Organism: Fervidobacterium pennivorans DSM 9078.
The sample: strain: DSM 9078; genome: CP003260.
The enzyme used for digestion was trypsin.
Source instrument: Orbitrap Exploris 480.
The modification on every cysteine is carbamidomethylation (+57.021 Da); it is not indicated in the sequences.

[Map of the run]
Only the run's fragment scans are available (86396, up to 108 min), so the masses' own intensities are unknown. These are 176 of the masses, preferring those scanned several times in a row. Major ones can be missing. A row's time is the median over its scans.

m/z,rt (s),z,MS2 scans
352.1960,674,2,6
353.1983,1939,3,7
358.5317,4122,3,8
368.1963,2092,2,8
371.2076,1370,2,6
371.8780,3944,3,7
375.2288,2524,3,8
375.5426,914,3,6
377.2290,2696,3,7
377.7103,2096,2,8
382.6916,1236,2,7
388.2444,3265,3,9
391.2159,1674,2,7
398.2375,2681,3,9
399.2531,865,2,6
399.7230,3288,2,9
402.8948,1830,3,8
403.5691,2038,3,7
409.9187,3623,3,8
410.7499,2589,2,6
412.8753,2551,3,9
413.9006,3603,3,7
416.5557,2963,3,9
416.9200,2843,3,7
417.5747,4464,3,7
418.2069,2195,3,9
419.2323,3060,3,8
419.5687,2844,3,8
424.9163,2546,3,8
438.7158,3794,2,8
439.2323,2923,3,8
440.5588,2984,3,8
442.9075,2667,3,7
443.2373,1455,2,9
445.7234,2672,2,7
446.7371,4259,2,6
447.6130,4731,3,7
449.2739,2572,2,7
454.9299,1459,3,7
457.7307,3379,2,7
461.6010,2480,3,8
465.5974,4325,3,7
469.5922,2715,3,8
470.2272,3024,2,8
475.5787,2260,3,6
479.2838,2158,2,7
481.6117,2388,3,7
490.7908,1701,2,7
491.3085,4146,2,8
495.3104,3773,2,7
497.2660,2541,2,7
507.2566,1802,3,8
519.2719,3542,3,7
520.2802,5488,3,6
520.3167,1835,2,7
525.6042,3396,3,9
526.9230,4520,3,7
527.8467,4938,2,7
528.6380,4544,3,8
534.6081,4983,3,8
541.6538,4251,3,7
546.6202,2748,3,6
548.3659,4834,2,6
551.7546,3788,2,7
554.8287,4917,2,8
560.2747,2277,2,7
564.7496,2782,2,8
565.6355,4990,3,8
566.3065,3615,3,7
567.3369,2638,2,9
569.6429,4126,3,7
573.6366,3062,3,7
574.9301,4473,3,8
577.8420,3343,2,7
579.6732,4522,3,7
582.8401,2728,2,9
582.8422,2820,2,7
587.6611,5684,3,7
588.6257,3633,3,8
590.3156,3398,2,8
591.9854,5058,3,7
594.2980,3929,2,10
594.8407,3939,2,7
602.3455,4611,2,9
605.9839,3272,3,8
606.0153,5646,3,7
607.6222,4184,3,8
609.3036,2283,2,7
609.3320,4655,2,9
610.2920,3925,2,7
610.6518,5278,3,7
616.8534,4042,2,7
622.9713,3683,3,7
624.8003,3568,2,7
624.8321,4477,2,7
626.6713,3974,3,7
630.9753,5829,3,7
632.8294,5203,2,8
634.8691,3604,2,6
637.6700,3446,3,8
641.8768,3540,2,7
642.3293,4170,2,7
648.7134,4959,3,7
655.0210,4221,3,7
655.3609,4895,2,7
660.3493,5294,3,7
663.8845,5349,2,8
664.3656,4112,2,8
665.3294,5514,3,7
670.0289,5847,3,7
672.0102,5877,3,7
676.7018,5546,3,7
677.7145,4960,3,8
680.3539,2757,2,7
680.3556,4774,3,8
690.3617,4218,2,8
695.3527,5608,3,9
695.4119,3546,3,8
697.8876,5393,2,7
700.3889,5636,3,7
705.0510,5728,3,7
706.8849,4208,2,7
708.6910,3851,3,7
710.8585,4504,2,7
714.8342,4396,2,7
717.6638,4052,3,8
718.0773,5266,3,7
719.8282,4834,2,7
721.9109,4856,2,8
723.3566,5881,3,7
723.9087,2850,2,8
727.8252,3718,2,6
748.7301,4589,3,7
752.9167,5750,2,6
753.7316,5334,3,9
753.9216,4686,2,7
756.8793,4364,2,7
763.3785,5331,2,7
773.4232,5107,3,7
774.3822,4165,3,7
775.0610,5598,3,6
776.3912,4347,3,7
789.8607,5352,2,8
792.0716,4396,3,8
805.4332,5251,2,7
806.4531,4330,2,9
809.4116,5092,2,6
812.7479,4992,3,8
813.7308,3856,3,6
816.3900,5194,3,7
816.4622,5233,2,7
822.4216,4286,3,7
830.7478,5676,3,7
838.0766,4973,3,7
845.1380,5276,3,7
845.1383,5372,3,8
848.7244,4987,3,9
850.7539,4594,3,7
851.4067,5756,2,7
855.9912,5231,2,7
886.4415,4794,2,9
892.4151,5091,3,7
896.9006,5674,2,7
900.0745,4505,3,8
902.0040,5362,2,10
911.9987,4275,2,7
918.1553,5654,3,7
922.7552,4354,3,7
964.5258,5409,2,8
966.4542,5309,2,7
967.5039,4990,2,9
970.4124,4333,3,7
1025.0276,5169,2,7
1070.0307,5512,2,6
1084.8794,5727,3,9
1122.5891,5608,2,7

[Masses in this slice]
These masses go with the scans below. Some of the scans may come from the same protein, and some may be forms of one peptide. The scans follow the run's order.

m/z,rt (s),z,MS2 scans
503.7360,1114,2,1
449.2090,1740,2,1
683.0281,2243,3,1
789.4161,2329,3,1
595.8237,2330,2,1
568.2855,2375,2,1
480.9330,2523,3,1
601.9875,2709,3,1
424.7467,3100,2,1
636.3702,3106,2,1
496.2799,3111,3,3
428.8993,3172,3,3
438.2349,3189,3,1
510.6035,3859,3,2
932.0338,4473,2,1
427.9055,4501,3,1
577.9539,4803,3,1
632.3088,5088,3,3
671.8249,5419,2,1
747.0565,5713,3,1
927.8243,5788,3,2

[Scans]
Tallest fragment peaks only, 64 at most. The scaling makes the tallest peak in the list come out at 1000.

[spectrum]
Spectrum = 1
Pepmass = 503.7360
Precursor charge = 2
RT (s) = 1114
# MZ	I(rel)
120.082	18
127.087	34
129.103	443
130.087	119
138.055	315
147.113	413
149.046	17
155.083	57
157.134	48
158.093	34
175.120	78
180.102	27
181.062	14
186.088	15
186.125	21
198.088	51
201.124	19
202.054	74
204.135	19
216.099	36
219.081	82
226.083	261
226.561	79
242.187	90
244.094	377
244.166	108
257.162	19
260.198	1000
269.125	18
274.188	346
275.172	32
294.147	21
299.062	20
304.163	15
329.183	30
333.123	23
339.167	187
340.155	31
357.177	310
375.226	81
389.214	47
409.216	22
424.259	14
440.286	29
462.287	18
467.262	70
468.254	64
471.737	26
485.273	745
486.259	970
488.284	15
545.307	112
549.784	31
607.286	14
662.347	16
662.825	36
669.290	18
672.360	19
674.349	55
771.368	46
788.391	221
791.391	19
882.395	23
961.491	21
Leading candidate: AM(ox)NEGVDVR
Certainty: very likely, 90%
Runners-up: none found
From: Beta-glucosidase/6-phospho-beta-glucosidase/beta-galactosidase (Ferpe_1843, H9UEF1)
Labelled peaks:
155.083	b2-CH4SO
158.093	y1-NH3
175.120	y1
219.081	b2
257.162	y2-NH3
269.125	b3-CH4SO
274.188	y2
333.123	b3
389.214	y3
471.737	prec-CH4SO^2+
488.284	y4
545.307	y5
669.290	b7-CH4SO
674.349	y6
771.368	y7-NH3
788.391	y7

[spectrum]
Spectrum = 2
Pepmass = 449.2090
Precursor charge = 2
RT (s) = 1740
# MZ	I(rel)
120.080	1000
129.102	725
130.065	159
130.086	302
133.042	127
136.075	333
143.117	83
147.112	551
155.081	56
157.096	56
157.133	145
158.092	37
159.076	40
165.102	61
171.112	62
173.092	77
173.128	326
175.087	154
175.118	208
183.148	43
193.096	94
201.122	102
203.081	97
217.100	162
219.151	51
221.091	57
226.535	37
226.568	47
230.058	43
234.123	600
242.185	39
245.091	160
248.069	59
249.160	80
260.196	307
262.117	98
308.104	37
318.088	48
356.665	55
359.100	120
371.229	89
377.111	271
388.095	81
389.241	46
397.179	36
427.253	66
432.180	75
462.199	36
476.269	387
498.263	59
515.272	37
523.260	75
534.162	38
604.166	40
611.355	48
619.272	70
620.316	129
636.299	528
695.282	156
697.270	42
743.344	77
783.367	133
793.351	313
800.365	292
Leading candidate: NFCSEIK
Certainty: near certain, 99%
Runners-up: none found
From: cysteine synthase (Ferpe_0516, H9UAW1)
Labelled peaks:
120.080	F immonium
129.102	y1-H2O
130.086	y1-NH3
133.042	C(cam) immonium
147.112	y1
230.058	int(CS-H2O)
234.123	a2
242.185	y2-H2O
245.091	b2-NH3
248.069	int(CS)
260.196	y2
262.117	b2
308.104	int(FC)
359.100	int(CSE-H2O)
371.229	y3-H2O
377.111	int(CSE)
389.241	y3
476.269	y4
619.272	y5-NH3
636.299	y5
783.367	y6

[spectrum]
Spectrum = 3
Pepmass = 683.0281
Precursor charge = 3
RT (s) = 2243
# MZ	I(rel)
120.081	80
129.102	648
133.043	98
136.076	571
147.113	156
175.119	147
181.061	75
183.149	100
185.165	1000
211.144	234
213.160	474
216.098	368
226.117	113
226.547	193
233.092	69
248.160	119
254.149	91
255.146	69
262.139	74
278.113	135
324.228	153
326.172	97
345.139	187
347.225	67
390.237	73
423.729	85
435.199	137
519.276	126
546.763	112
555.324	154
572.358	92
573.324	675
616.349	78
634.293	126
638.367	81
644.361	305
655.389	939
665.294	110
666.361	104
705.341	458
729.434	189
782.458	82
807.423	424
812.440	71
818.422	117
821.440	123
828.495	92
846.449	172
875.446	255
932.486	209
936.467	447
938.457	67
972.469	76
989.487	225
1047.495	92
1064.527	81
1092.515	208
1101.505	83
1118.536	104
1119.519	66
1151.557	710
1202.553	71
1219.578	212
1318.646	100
Leading candidate: YNKPLIVTENGIADEKDK
Certainty: near certain, 99%
Runners-up: none found
From: Beta-glucosidase/6-phospho-beta-glucosidase/beta-galactosidase (Ferpe_1843, H9UEF1)
Labelled peaks:
129.102	y1-H2O
136.076	Y immonium
147.113	y1
262.139	y2
278.113	b2
324.228	int(PLI)
345.139	int(TEN)
390.237	y3
519.276	y4
616.349	b5
705.341	y6
729.434	b6
818.422	y7
821.440	y15^2+
828.495	b7
875.446	y8
972.469	y9-NH3
989.487	y9
1101.505	y10-NH3
1118.536	y10
1202.553	y11-NH3
1219.578	y11
1318.646	y12
Likely co-fragmented peptide: IVSQEYAPEVTK (2+), giving b2 213.160, y2 248.160, y5 573.324, y6 644.361, y7 807.423, y8 936.467, y9 1064.527, y10 1151.557

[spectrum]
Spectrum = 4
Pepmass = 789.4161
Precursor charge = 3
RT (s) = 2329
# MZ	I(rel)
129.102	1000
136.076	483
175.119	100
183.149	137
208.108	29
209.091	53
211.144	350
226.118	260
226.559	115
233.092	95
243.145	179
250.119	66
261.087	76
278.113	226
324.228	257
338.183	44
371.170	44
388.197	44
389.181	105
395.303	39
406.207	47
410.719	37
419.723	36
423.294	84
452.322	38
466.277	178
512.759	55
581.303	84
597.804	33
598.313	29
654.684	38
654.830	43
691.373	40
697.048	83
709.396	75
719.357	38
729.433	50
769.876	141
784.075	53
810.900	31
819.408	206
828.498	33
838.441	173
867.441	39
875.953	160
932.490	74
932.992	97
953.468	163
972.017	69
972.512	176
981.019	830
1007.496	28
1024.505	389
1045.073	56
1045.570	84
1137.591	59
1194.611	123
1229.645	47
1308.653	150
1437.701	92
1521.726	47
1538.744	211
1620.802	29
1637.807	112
Against scan 3, this peptide measures about 319.16 Da heavier. Shared peaks include scan 3's b2, b6 and b7. Shifted by that mass: that scan's y1 to 466.277 (y3 here), y2 to 581.303 (y4 here), y3 to 709.396 (y5 here), y4 to 838.441 (y6 here), y6 to 1024.505 (y8 here).
Leading candidate: YNKPLIVTENGIADEKDKYR
Certainty: near certain, 99%
Runners-up: none found
From: Beta-glucosidase/6-phospho-beta-glucosidase/beta-galactosidase (Ferpe_1843, H9UEF1)
Labelled peaks:
136.076	Y immonium
175.119	y1
183.149	int(PL-CO)
211.144	int(PL)
243.145	int(NK)
250.119	a2
261.087	b2-NH3
278.113	b2
324.228	int(PLI)
338.183	y2
388.197	b3-H2O
389.181	b3-NH3
406.207	b3
410.719	y6-H2O^2+
419.723	y6^2+
423.294	int(PLIV)
452.322	int(KPLI)
466.277	y3
512.759	y8^2+
581.303	y4
597.804	y10^2+
654.830	y11^2+
697.048	y18^3+
709.396	y5
719.357	y12^2+
729.433	b6
769.876	y13^2+
810.900	y14-NH3^2+
819.408	y14^2+
828.498	b7
838.441	y6
867.441	y15-NH3^2+
875.953	y15^2+
932.490	y16^2+
932.992	y16^2+ isotope
953.468	y7
972.017	y17-H2O^2+
972.512	y17-NH3^2+
981.019	y17^2+
1024.505	y8
1045.073	y18^2+
1045.570	y18^2+ isotope
1137.591	y9
1194.611	y10
1229.645	b11
1308.653	y11
1437.701	y12
1521.726	y13-NH3
1538.744	y13
1637.807	y14

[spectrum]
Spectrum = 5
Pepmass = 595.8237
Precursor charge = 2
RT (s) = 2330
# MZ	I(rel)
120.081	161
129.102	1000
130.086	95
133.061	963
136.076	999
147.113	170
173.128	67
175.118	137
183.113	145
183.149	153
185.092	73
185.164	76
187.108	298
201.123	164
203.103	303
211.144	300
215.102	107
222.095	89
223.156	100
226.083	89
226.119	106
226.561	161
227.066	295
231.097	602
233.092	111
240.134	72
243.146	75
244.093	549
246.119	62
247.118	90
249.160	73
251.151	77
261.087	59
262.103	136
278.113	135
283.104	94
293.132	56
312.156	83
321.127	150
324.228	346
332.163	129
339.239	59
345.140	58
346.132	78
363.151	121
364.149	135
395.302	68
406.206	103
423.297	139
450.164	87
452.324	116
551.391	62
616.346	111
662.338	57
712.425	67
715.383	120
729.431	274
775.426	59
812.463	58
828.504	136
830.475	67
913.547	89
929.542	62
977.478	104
Against scan 3, the neutral mass is about 856.43 Da lighter. Shared peaks include that scan's b2, b5, b6 and b7. Moved by the same mass: scan 3's y9 to 133.061 (y1 here), y10 to 262.103 (y2 here), y11 to 363.151 (y3 here).
Leading candidate: YNKPLIVTEN
Certainty: near certain, 99%
Runners-up: none found
From: Beta-glucosidase/6-phospho-beta-glucosidase/beta-galactosidase (Ferpe_1843, H9UEF1)
Labelled peaks:
133.061	y1
136.076	Y immonium
244.093	y2-H2O
261.087	b2-NH3
262.103	y2
278.113	b2
324.228	int(PLI)
339.239	int(KPL)
345.140	y3-H2O
363.151	y3
406.206	b3
423.297	int(PLIV)
452.324	int(KPLI)
616.346	b5
729.431	b6
828.504	b7
913.547	y8
929.542	b8

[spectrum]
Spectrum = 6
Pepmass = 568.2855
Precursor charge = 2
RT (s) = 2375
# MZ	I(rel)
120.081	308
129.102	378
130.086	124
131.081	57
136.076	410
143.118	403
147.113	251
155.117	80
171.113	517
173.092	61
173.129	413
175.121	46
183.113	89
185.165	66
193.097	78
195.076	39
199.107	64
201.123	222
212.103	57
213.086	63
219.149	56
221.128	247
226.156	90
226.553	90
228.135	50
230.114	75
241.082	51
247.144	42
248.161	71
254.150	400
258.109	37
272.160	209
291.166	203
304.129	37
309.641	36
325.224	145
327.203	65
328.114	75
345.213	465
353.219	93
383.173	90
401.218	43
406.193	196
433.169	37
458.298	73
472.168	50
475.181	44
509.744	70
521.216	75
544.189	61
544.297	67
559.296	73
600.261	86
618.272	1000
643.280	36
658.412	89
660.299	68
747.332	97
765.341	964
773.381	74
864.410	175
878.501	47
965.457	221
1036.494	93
Leading candidate: VATVFPDDGSK
Certainty: near certain, 99%
Runners-up: none found
From: cysteine synthase (Ferpe_0516, H9UAW1)
Labelled peaks:
120.081	F immonium
129.102	y1-H2O
130.086	y1-NH3
143.118	a2
147.113	y1
171.113	b2
173.092	int(AT)
173.129	int(TV-CO)
183.113	int(TV-H2O)
201.123	int(TV)
213.086	int(PD)
219.149	int(VF-CO)
247.144	int(VF)
254.150	b3-H2O
272.160	b3
291.166	y3
309.641	y6^2+
328.114	int(PDD)
353.219	b4-H2O
383.173	y7^2+
406.193	y4
472.168	int(PDDGS)
475.181	int(FPDD)
509.744	y10-H2O^2+
521.216	y5
600.261	y6-H2O
618.272	y6
747.332	y7-H2O
765.341	y7
864.410	y8
965.457	y9
1036.494	y10
Likely co-fragmented peptide: QEGYTVIPTK (2+), giving y2 248.161, b2 258.109, y3 345.213, y4 458.298, y6 658.412, y8 878.501

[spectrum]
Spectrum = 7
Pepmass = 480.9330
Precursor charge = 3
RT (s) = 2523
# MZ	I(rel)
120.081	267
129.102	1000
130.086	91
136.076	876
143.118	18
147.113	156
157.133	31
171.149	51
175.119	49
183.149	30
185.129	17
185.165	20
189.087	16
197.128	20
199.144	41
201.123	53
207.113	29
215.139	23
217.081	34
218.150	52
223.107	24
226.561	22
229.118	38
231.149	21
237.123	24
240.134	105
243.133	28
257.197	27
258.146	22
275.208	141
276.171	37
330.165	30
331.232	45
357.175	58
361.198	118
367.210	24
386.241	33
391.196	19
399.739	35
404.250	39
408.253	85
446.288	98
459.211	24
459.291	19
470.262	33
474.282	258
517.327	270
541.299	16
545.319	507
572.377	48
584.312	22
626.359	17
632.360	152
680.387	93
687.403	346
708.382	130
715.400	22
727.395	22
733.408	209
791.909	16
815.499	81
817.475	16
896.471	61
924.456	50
Leading candidate: RFGLAYTDLEKK
Certainty: near certain, 99%
Runners-up: none found
From: Beta-glucosidase/6-phospho-beta-glucosidase/beta-galactosidase (Ferpe_1843, H9UEF1)
Labelled peaks:
120.081	F immonium
129.102	y1-H2O
130.086	y1-NH3
136.076	Y immonium
147.113	y1
157.133	int(LA-CO)
185.129	int(LA)
189.087	int(TD-CO)
201.123	int(DL-CO)
215.139	int(LE-CO)
217.081	int(TD)
229.118	int(DL)
240.134	int(EK-H2O)
243.133	int(LE)
257.197	y2-H2O
258.146	int(EK)
275.208	y2
330.165	int(TDL)
361.198	b3
367.210	y6^2+
386.241	y3-H2O
404.250	y3
446.288	a4
459.211	int(TDLE)
474.282	b4
517.327	a5
545.319	b5
632.360	y5
680.387	a6
708.382	b6
715.400	y6-H2O
733.408	y6
896.471	y7
924.456	b8

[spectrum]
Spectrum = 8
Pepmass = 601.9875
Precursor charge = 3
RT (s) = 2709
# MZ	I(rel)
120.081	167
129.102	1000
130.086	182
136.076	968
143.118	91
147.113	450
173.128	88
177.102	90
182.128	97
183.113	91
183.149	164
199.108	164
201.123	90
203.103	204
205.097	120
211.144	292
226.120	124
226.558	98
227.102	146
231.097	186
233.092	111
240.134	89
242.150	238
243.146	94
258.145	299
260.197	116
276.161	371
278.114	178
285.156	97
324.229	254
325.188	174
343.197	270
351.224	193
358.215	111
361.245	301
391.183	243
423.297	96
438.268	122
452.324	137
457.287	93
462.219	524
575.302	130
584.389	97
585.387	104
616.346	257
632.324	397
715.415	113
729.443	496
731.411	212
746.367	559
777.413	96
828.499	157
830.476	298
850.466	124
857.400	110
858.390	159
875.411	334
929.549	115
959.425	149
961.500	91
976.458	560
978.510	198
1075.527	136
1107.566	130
Compared with scan 3, the neutral mass is about 243.12 Da lighter. Shared peaks include that scan's b2, b5, b7 and y1. Shifted by that mass: scan 3's y6 to 462.219 (y4 here), y7 to 575.302 (y5 here), y8 to 632.324 (y6 here), y9 to 746.367 (y7 here), y10 to 875.411 (y8 here).
Leading candidate: YNKPLIVTENGIADEK
Certainty: near certain, 99%
Runners-up: none found
From: Beta-glucosidase/6-phospho-beta-glucosidase/beta-galactosidase (Ferpe_1843, H9UEF1)
Labelled peaks:
129.102	y1-H2O
130.086	y1-NH3
136.076	Y immonium
147.113	y1
173.128	int(VT-CO)
183.113	int(VT-H2O)
183.149	int(PL-CO)
201.123	int(VT)
203.103	int(TE-CO)
211.144	int(PL)
231.097	int(TE)
242.150	int(GIA)
243.146	int(NK)
258.145	y2-H2O
278.114	b2
285.156	int(NGI)
324.229	int(PLI)
391.183	y3
423.297	int(PLIV)
452.324	int(KPLI)
462.219	y4
575.302	y5
616.346	b5
632.324	y6
746.367	y7
828.499	b7
857.400	y8-H2O
858.390	y8-NH3
875.411	y8
929.549	b8
959.425	y9-NH3
976.458	y9
1075.527	y10

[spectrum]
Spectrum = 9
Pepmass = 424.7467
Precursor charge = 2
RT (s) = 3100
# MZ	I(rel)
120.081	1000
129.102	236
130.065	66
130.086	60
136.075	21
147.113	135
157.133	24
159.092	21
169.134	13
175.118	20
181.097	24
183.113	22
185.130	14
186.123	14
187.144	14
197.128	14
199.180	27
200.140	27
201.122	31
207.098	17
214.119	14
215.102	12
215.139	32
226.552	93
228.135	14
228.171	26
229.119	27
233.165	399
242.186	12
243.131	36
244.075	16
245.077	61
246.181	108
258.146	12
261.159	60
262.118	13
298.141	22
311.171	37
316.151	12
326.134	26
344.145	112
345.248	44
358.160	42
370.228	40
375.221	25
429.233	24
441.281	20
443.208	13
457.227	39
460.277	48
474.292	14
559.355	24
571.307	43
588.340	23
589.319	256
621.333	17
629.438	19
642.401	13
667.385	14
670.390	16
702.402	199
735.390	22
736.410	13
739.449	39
Leading candidate: FIAEQLK
Certainty: toss-up, 60%
Runners-up: none found
From: Monosaccharide ABC transporter substrate-binding protein, CUT2 family (Ferpe_0154, H9U9W4), if the peptide is right
Labelled peaks:
120.081	F immonium
129.102	y1-H2O
130.086	y1-NH3
147.113	y1
157.133	int(IA-CO)
185.130	int(IA)
233.165	a2
242.186	y2-H2O
261.159	b2
571.307	y5-NH3
588.340	y5
Likely co-fragmented peptide: FLEDVVK (2+), giving y2 246.181, y3 345.248, y4 460.277, y5 589.319, y6 702.402

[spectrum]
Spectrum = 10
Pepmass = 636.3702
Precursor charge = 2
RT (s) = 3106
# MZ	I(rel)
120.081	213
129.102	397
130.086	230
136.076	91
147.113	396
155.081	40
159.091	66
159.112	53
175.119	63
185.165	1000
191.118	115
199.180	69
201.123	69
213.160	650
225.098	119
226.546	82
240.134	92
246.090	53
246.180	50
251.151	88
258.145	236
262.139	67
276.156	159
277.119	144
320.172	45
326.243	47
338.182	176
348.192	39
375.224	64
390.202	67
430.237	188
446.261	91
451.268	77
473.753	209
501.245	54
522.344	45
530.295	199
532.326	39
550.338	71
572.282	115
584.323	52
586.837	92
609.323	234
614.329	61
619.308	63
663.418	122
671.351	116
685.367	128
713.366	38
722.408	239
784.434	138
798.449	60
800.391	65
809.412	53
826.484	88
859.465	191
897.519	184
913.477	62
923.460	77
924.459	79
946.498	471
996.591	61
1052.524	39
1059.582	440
Leading candidate: VIISHLYAVEK
Certainty: near certain, 99%
Runners-up: none found
From: Beta-glucosidase/6-phospho-beta-glucosidase/beta-galactosidase (Ferpe_1843, H9UEF1)
Labelled peaks:
129.102	y1-H2O
130.086	y1-NH3
136.076	Y immonium
147.113	y1
185.165	a2
201.123	int(IS)
213.160	b2
225.098	int(SH)
251.151	int(HL)
258.145	y2-H2O
276.156	y2
320.172	int(ISH-H2O)
326.243	b3
338.182	int(ISH)
348.192	int(LYA)
375.224	y3
430.237	y7^2+
446.261	y4
451.268	int(IISH)
473.753	y8^2+
501.245	int(SHLY)
530.295	y9^2+
532.326	b5-H2O
550.338	b5
586.837	y10^2+
609.323	y5
663.418	b6
722.408	y6
826.484	b7
859.465	y7
897.519	b8
946.498	y8
996.591	b9
1059.582	y9

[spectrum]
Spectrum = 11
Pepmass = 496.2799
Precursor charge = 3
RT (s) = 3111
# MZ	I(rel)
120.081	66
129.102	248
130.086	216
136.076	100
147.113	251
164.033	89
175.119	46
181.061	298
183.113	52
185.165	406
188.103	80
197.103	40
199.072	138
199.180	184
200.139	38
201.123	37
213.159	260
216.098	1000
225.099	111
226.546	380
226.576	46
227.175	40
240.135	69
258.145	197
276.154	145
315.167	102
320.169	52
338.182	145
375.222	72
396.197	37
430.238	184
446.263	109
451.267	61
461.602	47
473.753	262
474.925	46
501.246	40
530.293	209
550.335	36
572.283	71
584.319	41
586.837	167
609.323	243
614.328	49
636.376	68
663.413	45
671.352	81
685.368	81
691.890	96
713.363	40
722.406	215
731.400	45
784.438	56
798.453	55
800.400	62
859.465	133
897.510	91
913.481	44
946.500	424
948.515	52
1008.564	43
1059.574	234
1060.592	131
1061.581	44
Relative to scan 10, the neutral mass is about 215.09 Da heavier. The peaks in common include scan 10's y6, y7, y7^2+, y8, y8^2+, y9, y9^2+ and y10^2+.
Leading candidate: SQVIISHLYAVEK
Certainty: near certain, 99%
Runners-up: none found
From: Beta-glucosidase/6-phospho-beta-glucosidase/beta-galactosidase (Ferpe_1843, H9UEF1)
Labelled peaks:
129.102	y1-H2O
130.086	y1-NH3
136.076	Y immonium
147.113	y1
183.113	int(IS-H2O)
185.165	int(VI-CO)
188.103	a2
197.103	int(SH-CO)
199.072	b2-NH3
199.180	int(II-CO)
201.123	int(IS)
213.159	int(VI)
216.098	b2
225.099	int(SH)
227.175	int(II)
258.145	y2-H2O
276.154	y2
315.167	b3
320.169	int(ISH-H2O)
338.182	int(ISH)
375.222	y3
430.238	y7^2+
446.263	y4
451.267	int(IISH)
473.753	y8^2+
501.246	int(SHLY)
530.293	y9^2+
586.837	y10^2+
609.323	y5
636.376	y11^2+
691.890	y12-NH3^2+
722.406	y6
859.465	y7
946.500	y8
1059.574	y9

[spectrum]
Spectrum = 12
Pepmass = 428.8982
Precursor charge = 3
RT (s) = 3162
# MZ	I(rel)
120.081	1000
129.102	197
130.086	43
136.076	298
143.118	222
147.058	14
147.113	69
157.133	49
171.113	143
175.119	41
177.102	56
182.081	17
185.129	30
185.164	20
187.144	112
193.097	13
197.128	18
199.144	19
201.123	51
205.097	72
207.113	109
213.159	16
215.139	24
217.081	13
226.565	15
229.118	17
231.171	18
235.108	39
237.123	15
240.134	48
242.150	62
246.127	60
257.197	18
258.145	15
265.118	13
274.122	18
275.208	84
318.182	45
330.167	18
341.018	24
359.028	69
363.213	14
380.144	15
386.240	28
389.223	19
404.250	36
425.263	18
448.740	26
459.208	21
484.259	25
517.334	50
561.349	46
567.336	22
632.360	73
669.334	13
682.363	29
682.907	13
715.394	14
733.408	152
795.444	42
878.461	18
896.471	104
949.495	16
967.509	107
Relative to scan 7, the neutral mass is about 156.10 Da lighter. Shared peaks include that scan's y1, y2, y3, y5, y6 and y7. Shifted by that mass: that scan's b3 to 205.097 (b2 here), b4 to 318.182 (b3 here).
Leading candidate: FGLAYTDLEKK
Certainty: near certain, 99%
Runners-up: none found
From: Beta-glucosidase/6-phospho-beta-glucosidase/beta-galactosidase (Ferpe_1843, H9UEF1)
Labelled peaks:
120.081	F immonium
129.102	y1-H2O
130.086	y1-NH3
136.076	Y immonium
143.118	int(GL-CO)
147.113	y1
157.133	int(LA-CO)
171.113	int(GL)
177.102	a2
185.129	int(LA)
201.123	int(DL-CO)
205.097	b2
207.113	int(AY-CO)
217.081	int(TD)
229.118	int(DL)
235.108	int(AY)
237.123	int(YT-CO)
240.134	int(EK-H2O)
242.150	int(GLA)
257.197	y2-H2O
258.145	int(EK)
265.118	int(YT)
275.208	y2
318.182	b3
330.167	int(TDL)
380.144	int(YTD)
386.240	y3-H2O
404.250	y3
448.740	y7^2+
459.208	int(TDLE)
484.259	y8^2+
517.334	y4
632.360	y5
715.394	y6-H2O
733.408	y6
878.461	y7-H2O
896.471	y7
949.495	y8-H2O
967.509	y8

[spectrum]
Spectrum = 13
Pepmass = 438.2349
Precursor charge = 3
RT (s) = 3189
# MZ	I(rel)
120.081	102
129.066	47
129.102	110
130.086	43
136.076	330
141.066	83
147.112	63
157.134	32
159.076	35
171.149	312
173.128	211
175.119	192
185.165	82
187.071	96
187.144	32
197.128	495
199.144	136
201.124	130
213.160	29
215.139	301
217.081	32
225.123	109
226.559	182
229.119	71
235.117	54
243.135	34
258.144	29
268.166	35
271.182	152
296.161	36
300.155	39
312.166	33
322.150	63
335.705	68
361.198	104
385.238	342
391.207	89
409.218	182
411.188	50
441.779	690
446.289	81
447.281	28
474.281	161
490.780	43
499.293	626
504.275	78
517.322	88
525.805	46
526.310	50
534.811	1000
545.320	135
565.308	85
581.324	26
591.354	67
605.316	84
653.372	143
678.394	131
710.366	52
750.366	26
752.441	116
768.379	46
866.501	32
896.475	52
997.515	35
Compared with scan 7, this peptide measures about 128.09 Da lighter. Recurring here: scan 7's b3, b4, b5 and y1. Moved by the same mass: that scan's y6 to 605.316 (y5 here), y7 to 768.379 (y6 here).
Leading candidate: RFGLAYTDLEK
Certainty: very likely, 90%
Runners-up: none found
From: Beta-glucosidase/6-phospho-beta-glucosidase/beta-galactosidase (Ferpe_1843, H9UEF1)
Labelled peaks:
120.081	F immonium
129.102	y1-H2O
130.086	y1-NH3
136.076	Y immonium
147.112	y1
258.144	y2-H2O
361.198	b3
446.289	a4
474.281	b4
517.322	a5
545.320	b5
605.316	y5
750.366	y6-H2O
768.379	y6

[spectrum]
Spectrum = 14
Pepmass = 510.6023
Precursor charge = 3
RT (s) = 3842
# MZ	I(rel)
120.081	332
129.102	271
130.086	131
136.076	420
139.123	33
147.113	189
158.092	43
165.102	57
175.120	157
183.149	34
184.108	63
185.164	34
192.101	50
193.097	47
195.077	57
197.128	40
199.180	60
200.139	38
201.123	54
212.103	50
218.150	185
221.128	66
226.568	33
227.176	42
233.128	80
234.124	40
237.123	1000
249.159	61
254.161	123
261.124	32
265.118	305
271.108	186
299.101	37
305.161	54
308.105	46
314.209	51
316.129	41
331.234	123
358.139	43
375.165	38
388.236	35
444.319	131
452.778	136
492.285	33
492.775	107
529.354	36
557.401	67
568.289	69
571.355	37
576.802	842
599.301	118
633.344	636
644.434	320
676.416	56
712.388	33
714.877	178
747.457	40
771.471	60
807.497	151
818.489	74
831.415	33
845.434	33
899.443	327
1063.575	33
Leading candidate: TYIPRPSMYVFR
Certainty: very likely, 90%
Runners-up: none found
From: Beta-glucosidase/6-phospho-beta-glucosidase/beta-galactosidase (Ferpe_1843, H9UEF1)
Labelled peaks:
120.081	F immonium
136.076	Y immonium
158.092	y1-NH3
175.120	y1
237.123	a2
254.161	int(PR)
265.118	b2
305.161	y2-NH3
568.289	y9-NH3^2+
576.802	y9^2+
633.344	y10^2+
714.877	y11^2+
899.443	y7
Likely co-fragmented peptide: NPYSILLAK (2+), giving y1 147.113, b2 212.103, y2 218.150, y3 331.234, b3 375.165, y4 444.319, y5 557.401, y6 644.434, y7 807.497

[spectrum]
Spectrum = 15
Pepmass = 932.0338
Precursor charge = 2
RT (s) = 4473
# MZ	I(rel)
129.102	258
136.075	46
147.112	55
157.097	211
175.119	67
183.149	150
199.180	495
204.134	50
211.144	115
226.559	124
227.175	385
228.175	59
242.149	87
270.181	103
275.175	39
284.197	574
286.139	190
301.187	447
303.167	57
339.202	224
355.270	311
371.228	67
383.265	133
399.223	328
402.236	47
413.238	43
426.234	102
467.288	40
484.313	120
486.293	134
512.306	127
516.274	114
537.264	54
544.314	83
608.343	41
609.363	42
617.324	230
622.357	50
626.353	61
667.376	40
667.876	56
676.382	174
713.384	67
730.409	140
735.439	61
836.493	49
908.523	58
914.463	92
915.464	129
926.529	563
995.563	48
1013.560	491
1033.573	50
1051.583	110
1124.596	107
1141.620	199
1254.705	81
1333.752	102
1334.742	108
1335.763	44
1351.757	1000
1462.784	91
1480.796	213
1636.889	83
Leading candidate: IIGVEPLQSPVITGGTPGK
Certainty: near certain, 99%
Runners-up: none found
From: cysteine synthase (Ferpe_0516, H9UAW1)
Labelled peaks:
129.102	y1-H2O
147.112	y1
157.097	int(GV)
183.149	int(PL-CO)
199.180	a2
204.134	y2
211.144	int(PL)
227.175	b2
242.149	int(LQ)
270.181	int(IGV)
284.197	b3
286.139	int(GVE)
301.187	y3
339.202	int(PLQ)
355.270	a4
371.228	int(VITG)
383.265	b4
399.223	int(IGVE)
402.236	y4
426.234	int(PLQS)
484.313	a5
512.306	b5
516.274	y6
609.363	b6
617.324	y7
622.357	int(PLQSPV)
667.376	y14-H2O^2+
667.876	y14-H2O^2+ isotope
676.382	y14^2+
713.384	y8-NH3
730.409	y8
908.523	y10-H2O
926.529	y10
1013.560	y11
1124.596	y12-NH3
1141.620	y12
1254.705	y13
1333.752	y14-H2O
1334.742	y14-NH3
1351.757	y14
1462.784	y15-H2O
1480.796	y15
1636.889	y17

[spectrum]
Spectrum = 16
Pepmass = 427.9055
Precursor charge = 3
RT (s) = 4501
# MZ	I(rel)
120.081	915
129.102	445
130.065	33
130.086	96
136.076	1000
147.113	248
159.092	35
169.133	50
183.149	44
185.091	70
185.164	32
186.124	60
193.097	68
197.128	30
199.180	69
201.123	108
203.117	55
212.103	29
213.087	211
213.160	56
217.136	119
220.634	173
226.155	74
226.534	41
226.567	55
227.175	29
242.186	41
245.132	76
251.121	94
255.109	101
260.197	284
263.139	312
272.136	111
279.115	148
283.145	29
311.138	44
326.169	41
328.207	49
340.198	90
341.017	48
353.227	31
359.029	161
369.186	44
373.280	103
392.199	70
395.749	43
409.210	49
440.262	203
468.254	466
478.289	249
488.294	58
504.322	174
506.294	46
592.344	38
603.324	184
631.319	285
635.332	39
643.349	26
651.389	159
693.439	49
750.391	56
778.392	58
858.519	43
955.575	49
Leading candidate: DRPVYFMILK
Certainty: near certain, 99%
Runners-up: none found
From: cysteine synthase (Ferpe_0516, H9UAW1)
Labelled peaks:
120.081	F immonium
129.102	y1-H2O
130.086	y1-NH3
136.076	Y immonium
147.113	y1
169.133	int(PV-CO)
197.128	int(PV)
199.180	int(IL-CO)
217.136	int(MI-CO)
227.175	int(IL)
242.186	y2-H2O
245.132	int(MI)
251.121	int(FM-CO)
255.109	b2-NH3
260.197	y2
263.139	int(VY)
272.136	b2
279.115	int(FM)
283.145	int(YF-CO)
311.138	int(YF)
353.227	int(RPV)
369.186	b3
373.280	y3
392.199	int(FMI)
440.262	a4
468.254	b4
504.322	y4
603.324	a5
631.319	b5
651.389	y5
750.391	a6
778.392	b6

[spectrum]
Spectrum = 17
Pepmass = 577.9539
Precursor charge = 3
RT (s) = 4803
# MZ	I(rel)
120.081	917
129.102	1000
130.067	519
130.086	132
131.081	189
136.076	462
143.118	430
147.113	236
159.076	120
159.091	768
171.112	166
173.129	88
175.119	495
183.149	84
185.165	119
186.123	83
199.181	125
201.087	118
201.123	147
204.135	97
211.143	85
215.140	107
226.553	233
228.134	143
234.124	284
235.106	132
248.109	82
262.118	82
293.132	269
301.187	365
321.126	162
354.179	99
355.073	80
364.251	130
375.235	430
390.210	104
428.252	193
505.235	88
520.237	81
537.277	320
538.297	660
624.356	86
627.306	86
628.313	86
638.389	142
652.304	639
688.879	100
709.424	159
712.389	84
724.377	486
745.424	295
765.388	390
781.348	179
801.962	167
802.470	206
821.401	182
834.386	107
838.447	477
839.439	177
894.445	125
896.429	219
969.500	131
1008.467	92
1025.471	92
Leading candidate: NFKDFELNWYTVR
Certainty: near certain, 99%
Runners-up: none found
From: Beta-glucosidase/6-phospho-beta-glucosidase/beta-galactosidase (Ferpe_1843, H9UEF1)
Labelled peaks:
120.081	F immonium
136.076	Y immonium
159.091	W immonium
173.129	int(TV-CO)
175.119	y1
201.123	int(TV)
228.134	int(LN)
234.124	a2
262.118	b2
354.179	y5-NH3^2+
375.235	y3
390.210	b3
505.235	b4
520.237	int(KDFE)
538.297	y4
652.304	b5
724.377	y5
781.348	b6
821.401	y6-NH3
894.445	b7
1008.467	b8

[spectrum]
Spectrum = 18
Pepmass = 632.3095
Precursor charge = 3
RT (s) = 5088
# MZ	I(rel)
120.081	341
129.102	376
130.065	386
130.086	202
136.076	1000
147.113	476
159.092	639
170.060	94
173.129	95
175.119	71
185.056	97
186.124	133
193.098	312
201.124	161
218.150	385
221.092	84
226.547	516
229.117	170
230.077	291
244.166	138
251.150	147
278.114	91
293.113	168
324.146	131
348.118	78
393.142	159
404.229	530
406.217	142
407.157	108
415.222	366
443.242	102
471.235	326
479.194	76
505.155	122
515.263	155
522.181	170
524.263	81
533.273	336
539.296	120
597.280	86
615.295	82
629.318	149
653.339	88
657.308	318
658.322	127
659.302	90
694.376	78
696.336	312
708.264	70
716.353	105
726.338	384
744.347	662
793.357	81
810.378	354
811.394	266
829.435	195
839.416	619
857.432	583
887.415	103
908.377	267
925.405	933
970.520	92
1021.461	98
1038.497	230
Leading candidate: GYLHWSIIDNYEWAK
Certainty: near certain, 99%
Runners-up: none found
From: Beta-glucosidase/6-phospho-beta-glucosidase/beta-galactosidase (Ferpe_1843, H9UEF1)
Labelled peaks:
129.102	y1-H2O
130.086	y1-NH3
136.076	Y immonium
147.113	y1
159.092	W immonium
193.098	a2
201.124	y2-NH3
218.150	y2
221.092	b2
229.117	int(ID)
230.077	int(DN)
251.150	int(LH)
278.114	int(NY)
293.113	int(YE)
324.146	int(HW)
393.142	int(DNY)
404.229	y3
407.157	int(NYE)
443.242	a4
471.235	b4
479.194	int(YEW)
515.263	y4-H2O
522.181	int(DNYE)
524.263	int(LHWS)
533.273	y4
629.318	a5
657.308	b5
696.336	y5
716.353	a6
726.338	b6-H2O
744.347	b6
793.357	y6-NH3
810.378	y6
829.435	a7
839.416	b7-H2O
857.432	b7
908.377	y7-NH3
925.405	y7
970.520	b8
1021.461	y8-NH3
1038.497	y8

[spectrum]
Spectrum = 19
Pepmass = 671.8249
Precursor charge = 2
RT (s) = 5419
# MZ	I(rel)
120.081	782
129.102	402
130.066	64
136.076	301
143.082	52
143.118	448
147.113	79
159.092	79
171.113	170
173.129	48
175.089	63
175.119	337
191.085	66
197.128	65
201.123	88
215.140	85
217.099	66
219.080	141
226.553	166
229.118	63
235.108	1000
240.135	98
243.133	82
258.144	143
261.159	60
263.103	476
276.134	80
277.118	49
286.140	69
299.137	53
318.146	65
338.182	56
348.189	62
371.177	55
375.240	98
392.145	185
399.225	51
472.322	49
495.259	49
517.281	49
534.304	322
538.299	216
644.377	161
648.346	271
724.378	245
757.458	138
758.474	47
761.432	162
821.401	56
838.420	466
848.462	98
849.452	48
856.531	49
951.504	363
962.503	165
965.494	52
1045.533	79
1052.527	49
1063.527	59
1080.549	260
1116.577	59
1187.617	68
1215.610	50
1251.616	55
Against scan 17, the neutral mass is about 389.20 Da lighter. Recurring here: scan 17's y1, y4 and y5. Moved by the same mass: that scan's b5 to 263.103 (b2 here), b6 to 392.145 (b3 here).
Leading candidate: DFELNWYTVR
Certainty: near certain, 99%
Runners-up: none found
From: Beta-glucosidase/6-phospho-beta-glucosidase/beta-galactosidase (Ferpe_1843, H9UEF1)
Labelled peaks:
120.081	F immonium
136.076	Y immonium
159.092	W immonium
173.129	int(TV-CO)
175.119	y1
201.123	int(TV)
215.140	int(EL-CO)
235.108	a2
243.133	int(EL)
263.103	b2
277.118	int(FE)
392.145	b3
538.299	y4
724.378	y5
821.401	y6-NH3
838.420	y6
951.504	y7
1063.527	y8-NH3
1080.549	y8
Likely co-fragmented peptide: GISMVFQAAM(ox)NSLNPVYR (3+), giving b2 171.113, b3 258.144, y2 338.182, y4 534.304, y5 648.346, y6 761.432, y7 848.462, y8 962.503, y11 1251.616

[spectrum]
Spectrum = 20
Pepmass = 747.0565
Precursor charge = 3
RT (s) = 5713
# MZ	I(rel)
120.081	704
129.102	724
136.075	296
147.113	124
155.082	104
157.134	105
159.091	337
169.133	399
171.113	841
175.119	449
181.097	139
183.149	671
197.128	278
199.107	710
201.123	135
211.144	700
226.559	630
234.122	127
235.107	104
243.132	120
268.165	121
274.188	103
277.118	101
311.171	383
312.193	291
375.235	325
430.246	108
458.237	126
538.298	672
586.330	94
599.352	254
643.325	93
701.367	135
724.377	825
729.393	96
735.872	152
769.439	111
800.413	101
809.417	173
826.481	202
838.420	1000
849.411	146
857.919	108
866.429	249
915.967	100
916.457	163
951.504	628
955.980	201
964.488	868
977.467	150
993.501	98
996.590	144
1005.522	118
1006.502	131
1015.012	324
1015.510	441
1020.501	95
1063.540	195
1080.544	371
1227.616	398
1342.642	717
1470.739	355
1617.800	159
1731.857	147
Compared with scan 17, the neutral mass is about 507.31 Da heavier. Recurring here: scan 17's y1, y3, y4 and y5.
Leading candidate: LPTPVNFKDFELNWYTVR
Certainty: near certain, 99%
Runners-up: none found
From: Beta-glucosidase/6-phospho-beta-glucosidase/beta-galactosidase (Ferpe_1843, H9UEF1)
Labelled peaks:
120.081	F immonium
136.075	Y immonium
159.091	W immonium
169.133	int(PV-CO)
171.113	int(PT-CO)
175.119	y1
181.097	int(PT-H2O)
183.149	a2
197.128	int(PV)
199.107	int(PT)
201.123	int(TV)
211.144	b2
243.132	int(EL)
274.188	y2
277.118	int(FE)
311.171	int(PVN)
312.193	b3
375.235	y3
458.237	int(PVNF)
538.298	y4
586.330	int(PVNFK)
643.325	y15^3+
724.377	y5
735.872	y11^2+
838.420	y6
857.919	y13-NH3^2+
866.429	y13^2+
915.967	y14^2+
951.504	y7
955.980	y15-NH3^2+
964.488	y15^2+
1006.502	y16-NH3^2+
1015.012	y16^2+
1015.510	y16^2+ isotope
1063.540	y17^2+
1080.544	y8
1227.616	y9
1342.642	y10
1470.739	y11
1617.800	y12
1731.857	y13

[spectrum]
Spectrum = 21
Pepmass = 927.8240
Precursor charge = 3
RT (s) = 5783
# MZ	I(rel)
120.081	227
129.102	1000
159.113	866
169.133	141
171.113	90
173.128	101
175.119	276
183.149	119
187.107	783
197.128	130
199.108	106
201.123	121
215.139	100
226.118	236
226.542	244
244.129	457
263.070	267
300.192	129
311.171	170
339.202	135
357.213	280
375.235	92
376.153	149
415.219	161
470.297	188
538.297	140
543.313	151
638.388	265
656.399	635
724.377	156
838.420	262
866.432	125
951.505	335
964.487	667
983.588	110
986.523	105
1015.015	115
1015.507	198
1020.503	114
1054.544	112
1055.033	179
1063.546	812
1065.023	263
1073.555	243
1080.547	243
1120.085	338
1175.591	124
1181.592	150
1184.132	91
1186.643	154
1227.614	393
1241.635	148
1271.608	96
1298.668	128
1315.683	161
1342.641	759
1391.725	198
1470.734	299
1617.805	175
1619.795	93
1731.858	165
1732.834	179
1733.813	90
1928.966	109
Compared with scan 20, this peptide measures about 542.30 Da heavier. Recurring here: scan 20's y10, y11, y12, y13, y13^2+, y15^2+, y16^2+ and y17^2+.
Leading candidate: SVIDKLPTPVNFKDFELNWYTVR
Certainty: near certain, 99%
Runners-up: none found
From: Beta-glucosidase/6-phospho-beta-glucosidase/beta-galactosidase (Ferpe_1843, H9UEF1)
Labelled peaks:
120.081	F immonium
159.113	a2
169.133	int(PV-CO)
171.113	int(PT-CO)
173.128	int(TV-CO)
175.119	y1
187.107	b2
197.128	int(PV)
199.108	int(PT)
201.123	int(TV)
244.129	int(DK)
300.192	b3
311.171	int(PVN)
357.213	int(IDK)
375.235	y3
415.219	b4
470.297	int(IDKL)
538.297	y4
543.313	b5
638.388	b6-H2O
656.399	b6
724.377	y5
838.420	y6
866.432	y13^2+
951.505	y7
964.487	y15^2+
1015.015	y16^2+
1015.507	y16^2+ isotope
1055.033	y17-NH3^2+
1063.546	y17^2+
1080.547	y8
1120.085	y18^2+
1184.132	y19^2+
1227.614	y9
1241.635	y20^2+
1342.641	y10
1470.734	y11
1617.805	y12
1731.858	y13
Likely co-fragmented peptide: DM(ox)LYELSANLAALEER (2+), giving b2 263.070, b3 376.153, y9 986.523, y10 1073.555, y11 1186.643, y12 1315.683

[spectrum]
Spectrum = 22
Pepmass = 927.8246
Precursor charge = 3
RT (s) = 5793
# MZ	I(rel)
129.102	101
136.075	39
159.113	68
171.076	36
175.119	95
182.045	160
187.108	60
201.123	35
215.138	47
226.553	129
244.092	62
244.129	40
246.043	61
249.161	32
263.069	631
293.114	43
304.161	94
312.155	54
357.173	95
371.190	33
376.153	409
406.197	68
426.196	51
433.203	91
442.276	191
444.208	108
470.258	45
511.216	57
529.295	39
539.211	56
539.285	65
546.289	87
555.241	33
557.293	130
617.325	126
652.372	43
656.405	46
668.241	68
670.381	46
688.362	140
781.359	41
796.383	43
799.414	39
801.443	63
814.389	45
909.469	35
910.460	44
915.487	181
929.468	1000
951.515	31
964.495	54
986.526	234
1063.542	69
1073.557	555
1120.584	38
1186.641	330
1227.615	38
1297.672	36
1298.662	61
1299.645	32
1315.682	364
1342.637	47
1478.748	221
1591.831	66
Same precursor as scan 21 and at about the same time. The peaks in common include that scan's b2, b6, y1, y7, y9, y10, y15^2+ and y17^2+.
Leading candidate: SVIDKLPTPVNFKDFELNWYTVR
Certainty: very likely, 90%
Runners-up: none found
From: Beta-glucosidase/6-phospho-beta-glucosidase/beta-galactosidase (Ferpe_1843, H9UEF1)
Labelled peaks:
136.075	Y immonium
159.113	a2
175.119	y1
187.108	b2
656.405	b6
951.515	y7
964.495	y15^2+
1063.542	y17^2+
1227.615	y9
1342.637	y10
Likely co-fragmented peptide: DM(ox)LYELSANLAALEER (2+), giving b2 263.069, y2 304.161, b3 376.153, y3 433.203, y4 546.289, y5 617.325, y6 688.362, y7 801.443, y8 915.487, y9 986.526, y10 1073.557, y11 1186.641, y12 1315.682, y13 1478.748, y14 1591.831

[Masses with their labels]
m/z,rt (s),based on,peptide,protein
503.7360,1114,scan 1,AM(ox)NEGVDVR,Beta-glucosidase/6-phospho-beta-glucosidase/beta-galactosidase (H9UEF1)
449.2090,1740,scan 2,NFCSEIK,cysteine synthase (H9UAW1)
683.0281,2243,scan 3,YNKPLIVTENGIADEKDK,Beta-glucosidase/6-phospho-beta-glucosidase/beta-galactosidase (H9UEF1)
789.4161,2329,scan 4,YNKPLIVTENGIADEKDKYR,Beta-glucosidase/6-phospho-beta-glucosidase/beta-galactosidase (H9UEF1)
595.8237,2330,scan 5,YNKPLIVTEN,Beta-glucosidase/6-phospho-beta-glucosidase/beta-galactosidase (H9UEF1)
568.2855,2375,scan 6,VATVFPDDGSK,cysteine synthase (H9UAW1)
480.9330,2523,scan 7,RFGLAYTDLEKK,Beta-glucosidase/6-phospho-beta-glucosidase/beta-galactosidase (H9UEF1)
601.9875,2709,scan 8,YNKPLIVTENGIADEK,Beta-glucosidase/6-phospho-beta-glucosidase/beta-galactosidase (H9UEF1)
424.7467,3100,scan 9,FIAEQLK (uncertain),"Monosaccharide ABC transporter substrate-binding protein, CUT2 family (H9U9W4), if the peptide is right"
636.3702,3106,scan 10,VIISHLYAVEK,Beta-glucosidase/6-phospho-beta-glucosidase/beta-galactosidase (H9UEF1)
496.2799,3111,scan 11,SQVIISHLYAVEK,Beta-glucosidase/6-phospho-beta-glucosidase/beta-galactosidase (H9UEF1)
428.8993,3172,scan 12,FGLAYTDLEKK,Beta-glucosidase/6-phospho-beta-glucosidase/beta-galactosidase (H9UEF1)
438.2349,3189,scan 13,RFGLAYTDLEK,Beta-glucosidase/6-phospho-beta-glucosidase/beta-galactosidase (H9UEF1)
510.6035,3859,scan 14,TYIPRPSMYVFR,Beta-glucosidase/6-phospho-beta-glucosidase/beta-galactosidase (H9UEF1)
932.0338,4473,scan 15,IIGVEPLQSPVITGGTPGK,cysteine synthase (H9UAW1)
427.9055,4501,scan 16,DRPVYFMILK,cysteine synthase (H9UAW1)
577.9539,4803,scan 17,NFKDFELNWYTVR,Beta-glucosidase/6-phospho-beta-glucosidase/beta-galactosidase (H9UEF1)
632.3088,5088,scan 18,GYLHWSIIDNYEWAK,Beta-glucosidase/6-phospho-beta-glucosidase/beta-galactosidase (H9UEF1)
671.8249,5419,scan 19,DFELNWYTVR,Beta-glucosidase/6-phospho-beta-glucosidase/beta-galactosidase (H9UEF1)
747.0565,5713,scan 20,LPTPVNFKDFELNWYTVR,Beta-glucosidase/6-phospho-beta-glucosidase/beta-galactosidase (H9UEF1)
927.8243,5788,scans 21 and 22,SVIDKLPTPVNFKDFELNWYTVR,Beta-glucosidase/6-phospho-beta-glucosidase/beta-galactosidase (H9UEF1)

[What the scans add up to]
- Scans 1, 3, 4, 5, 7, 8, 10, 11, 12, 13, 14, 17, 18, 19, 20, 21 and 22: 16 peptides of Beta-glucosidase/6-phospho-beta-glucosidase/beta-galactosidase (Ferpe_1843, H9UEF1). These scans cover residues 296-318, 359-415 and 420-443 of its 465 residues.
- Scans 2, 6, 15 and 16: 4 peptides of cysteine synthase (Ferpe_0516, H9UAW1). These scans cover residues 51-60, 194-219 and 287-297 of its 305 residues.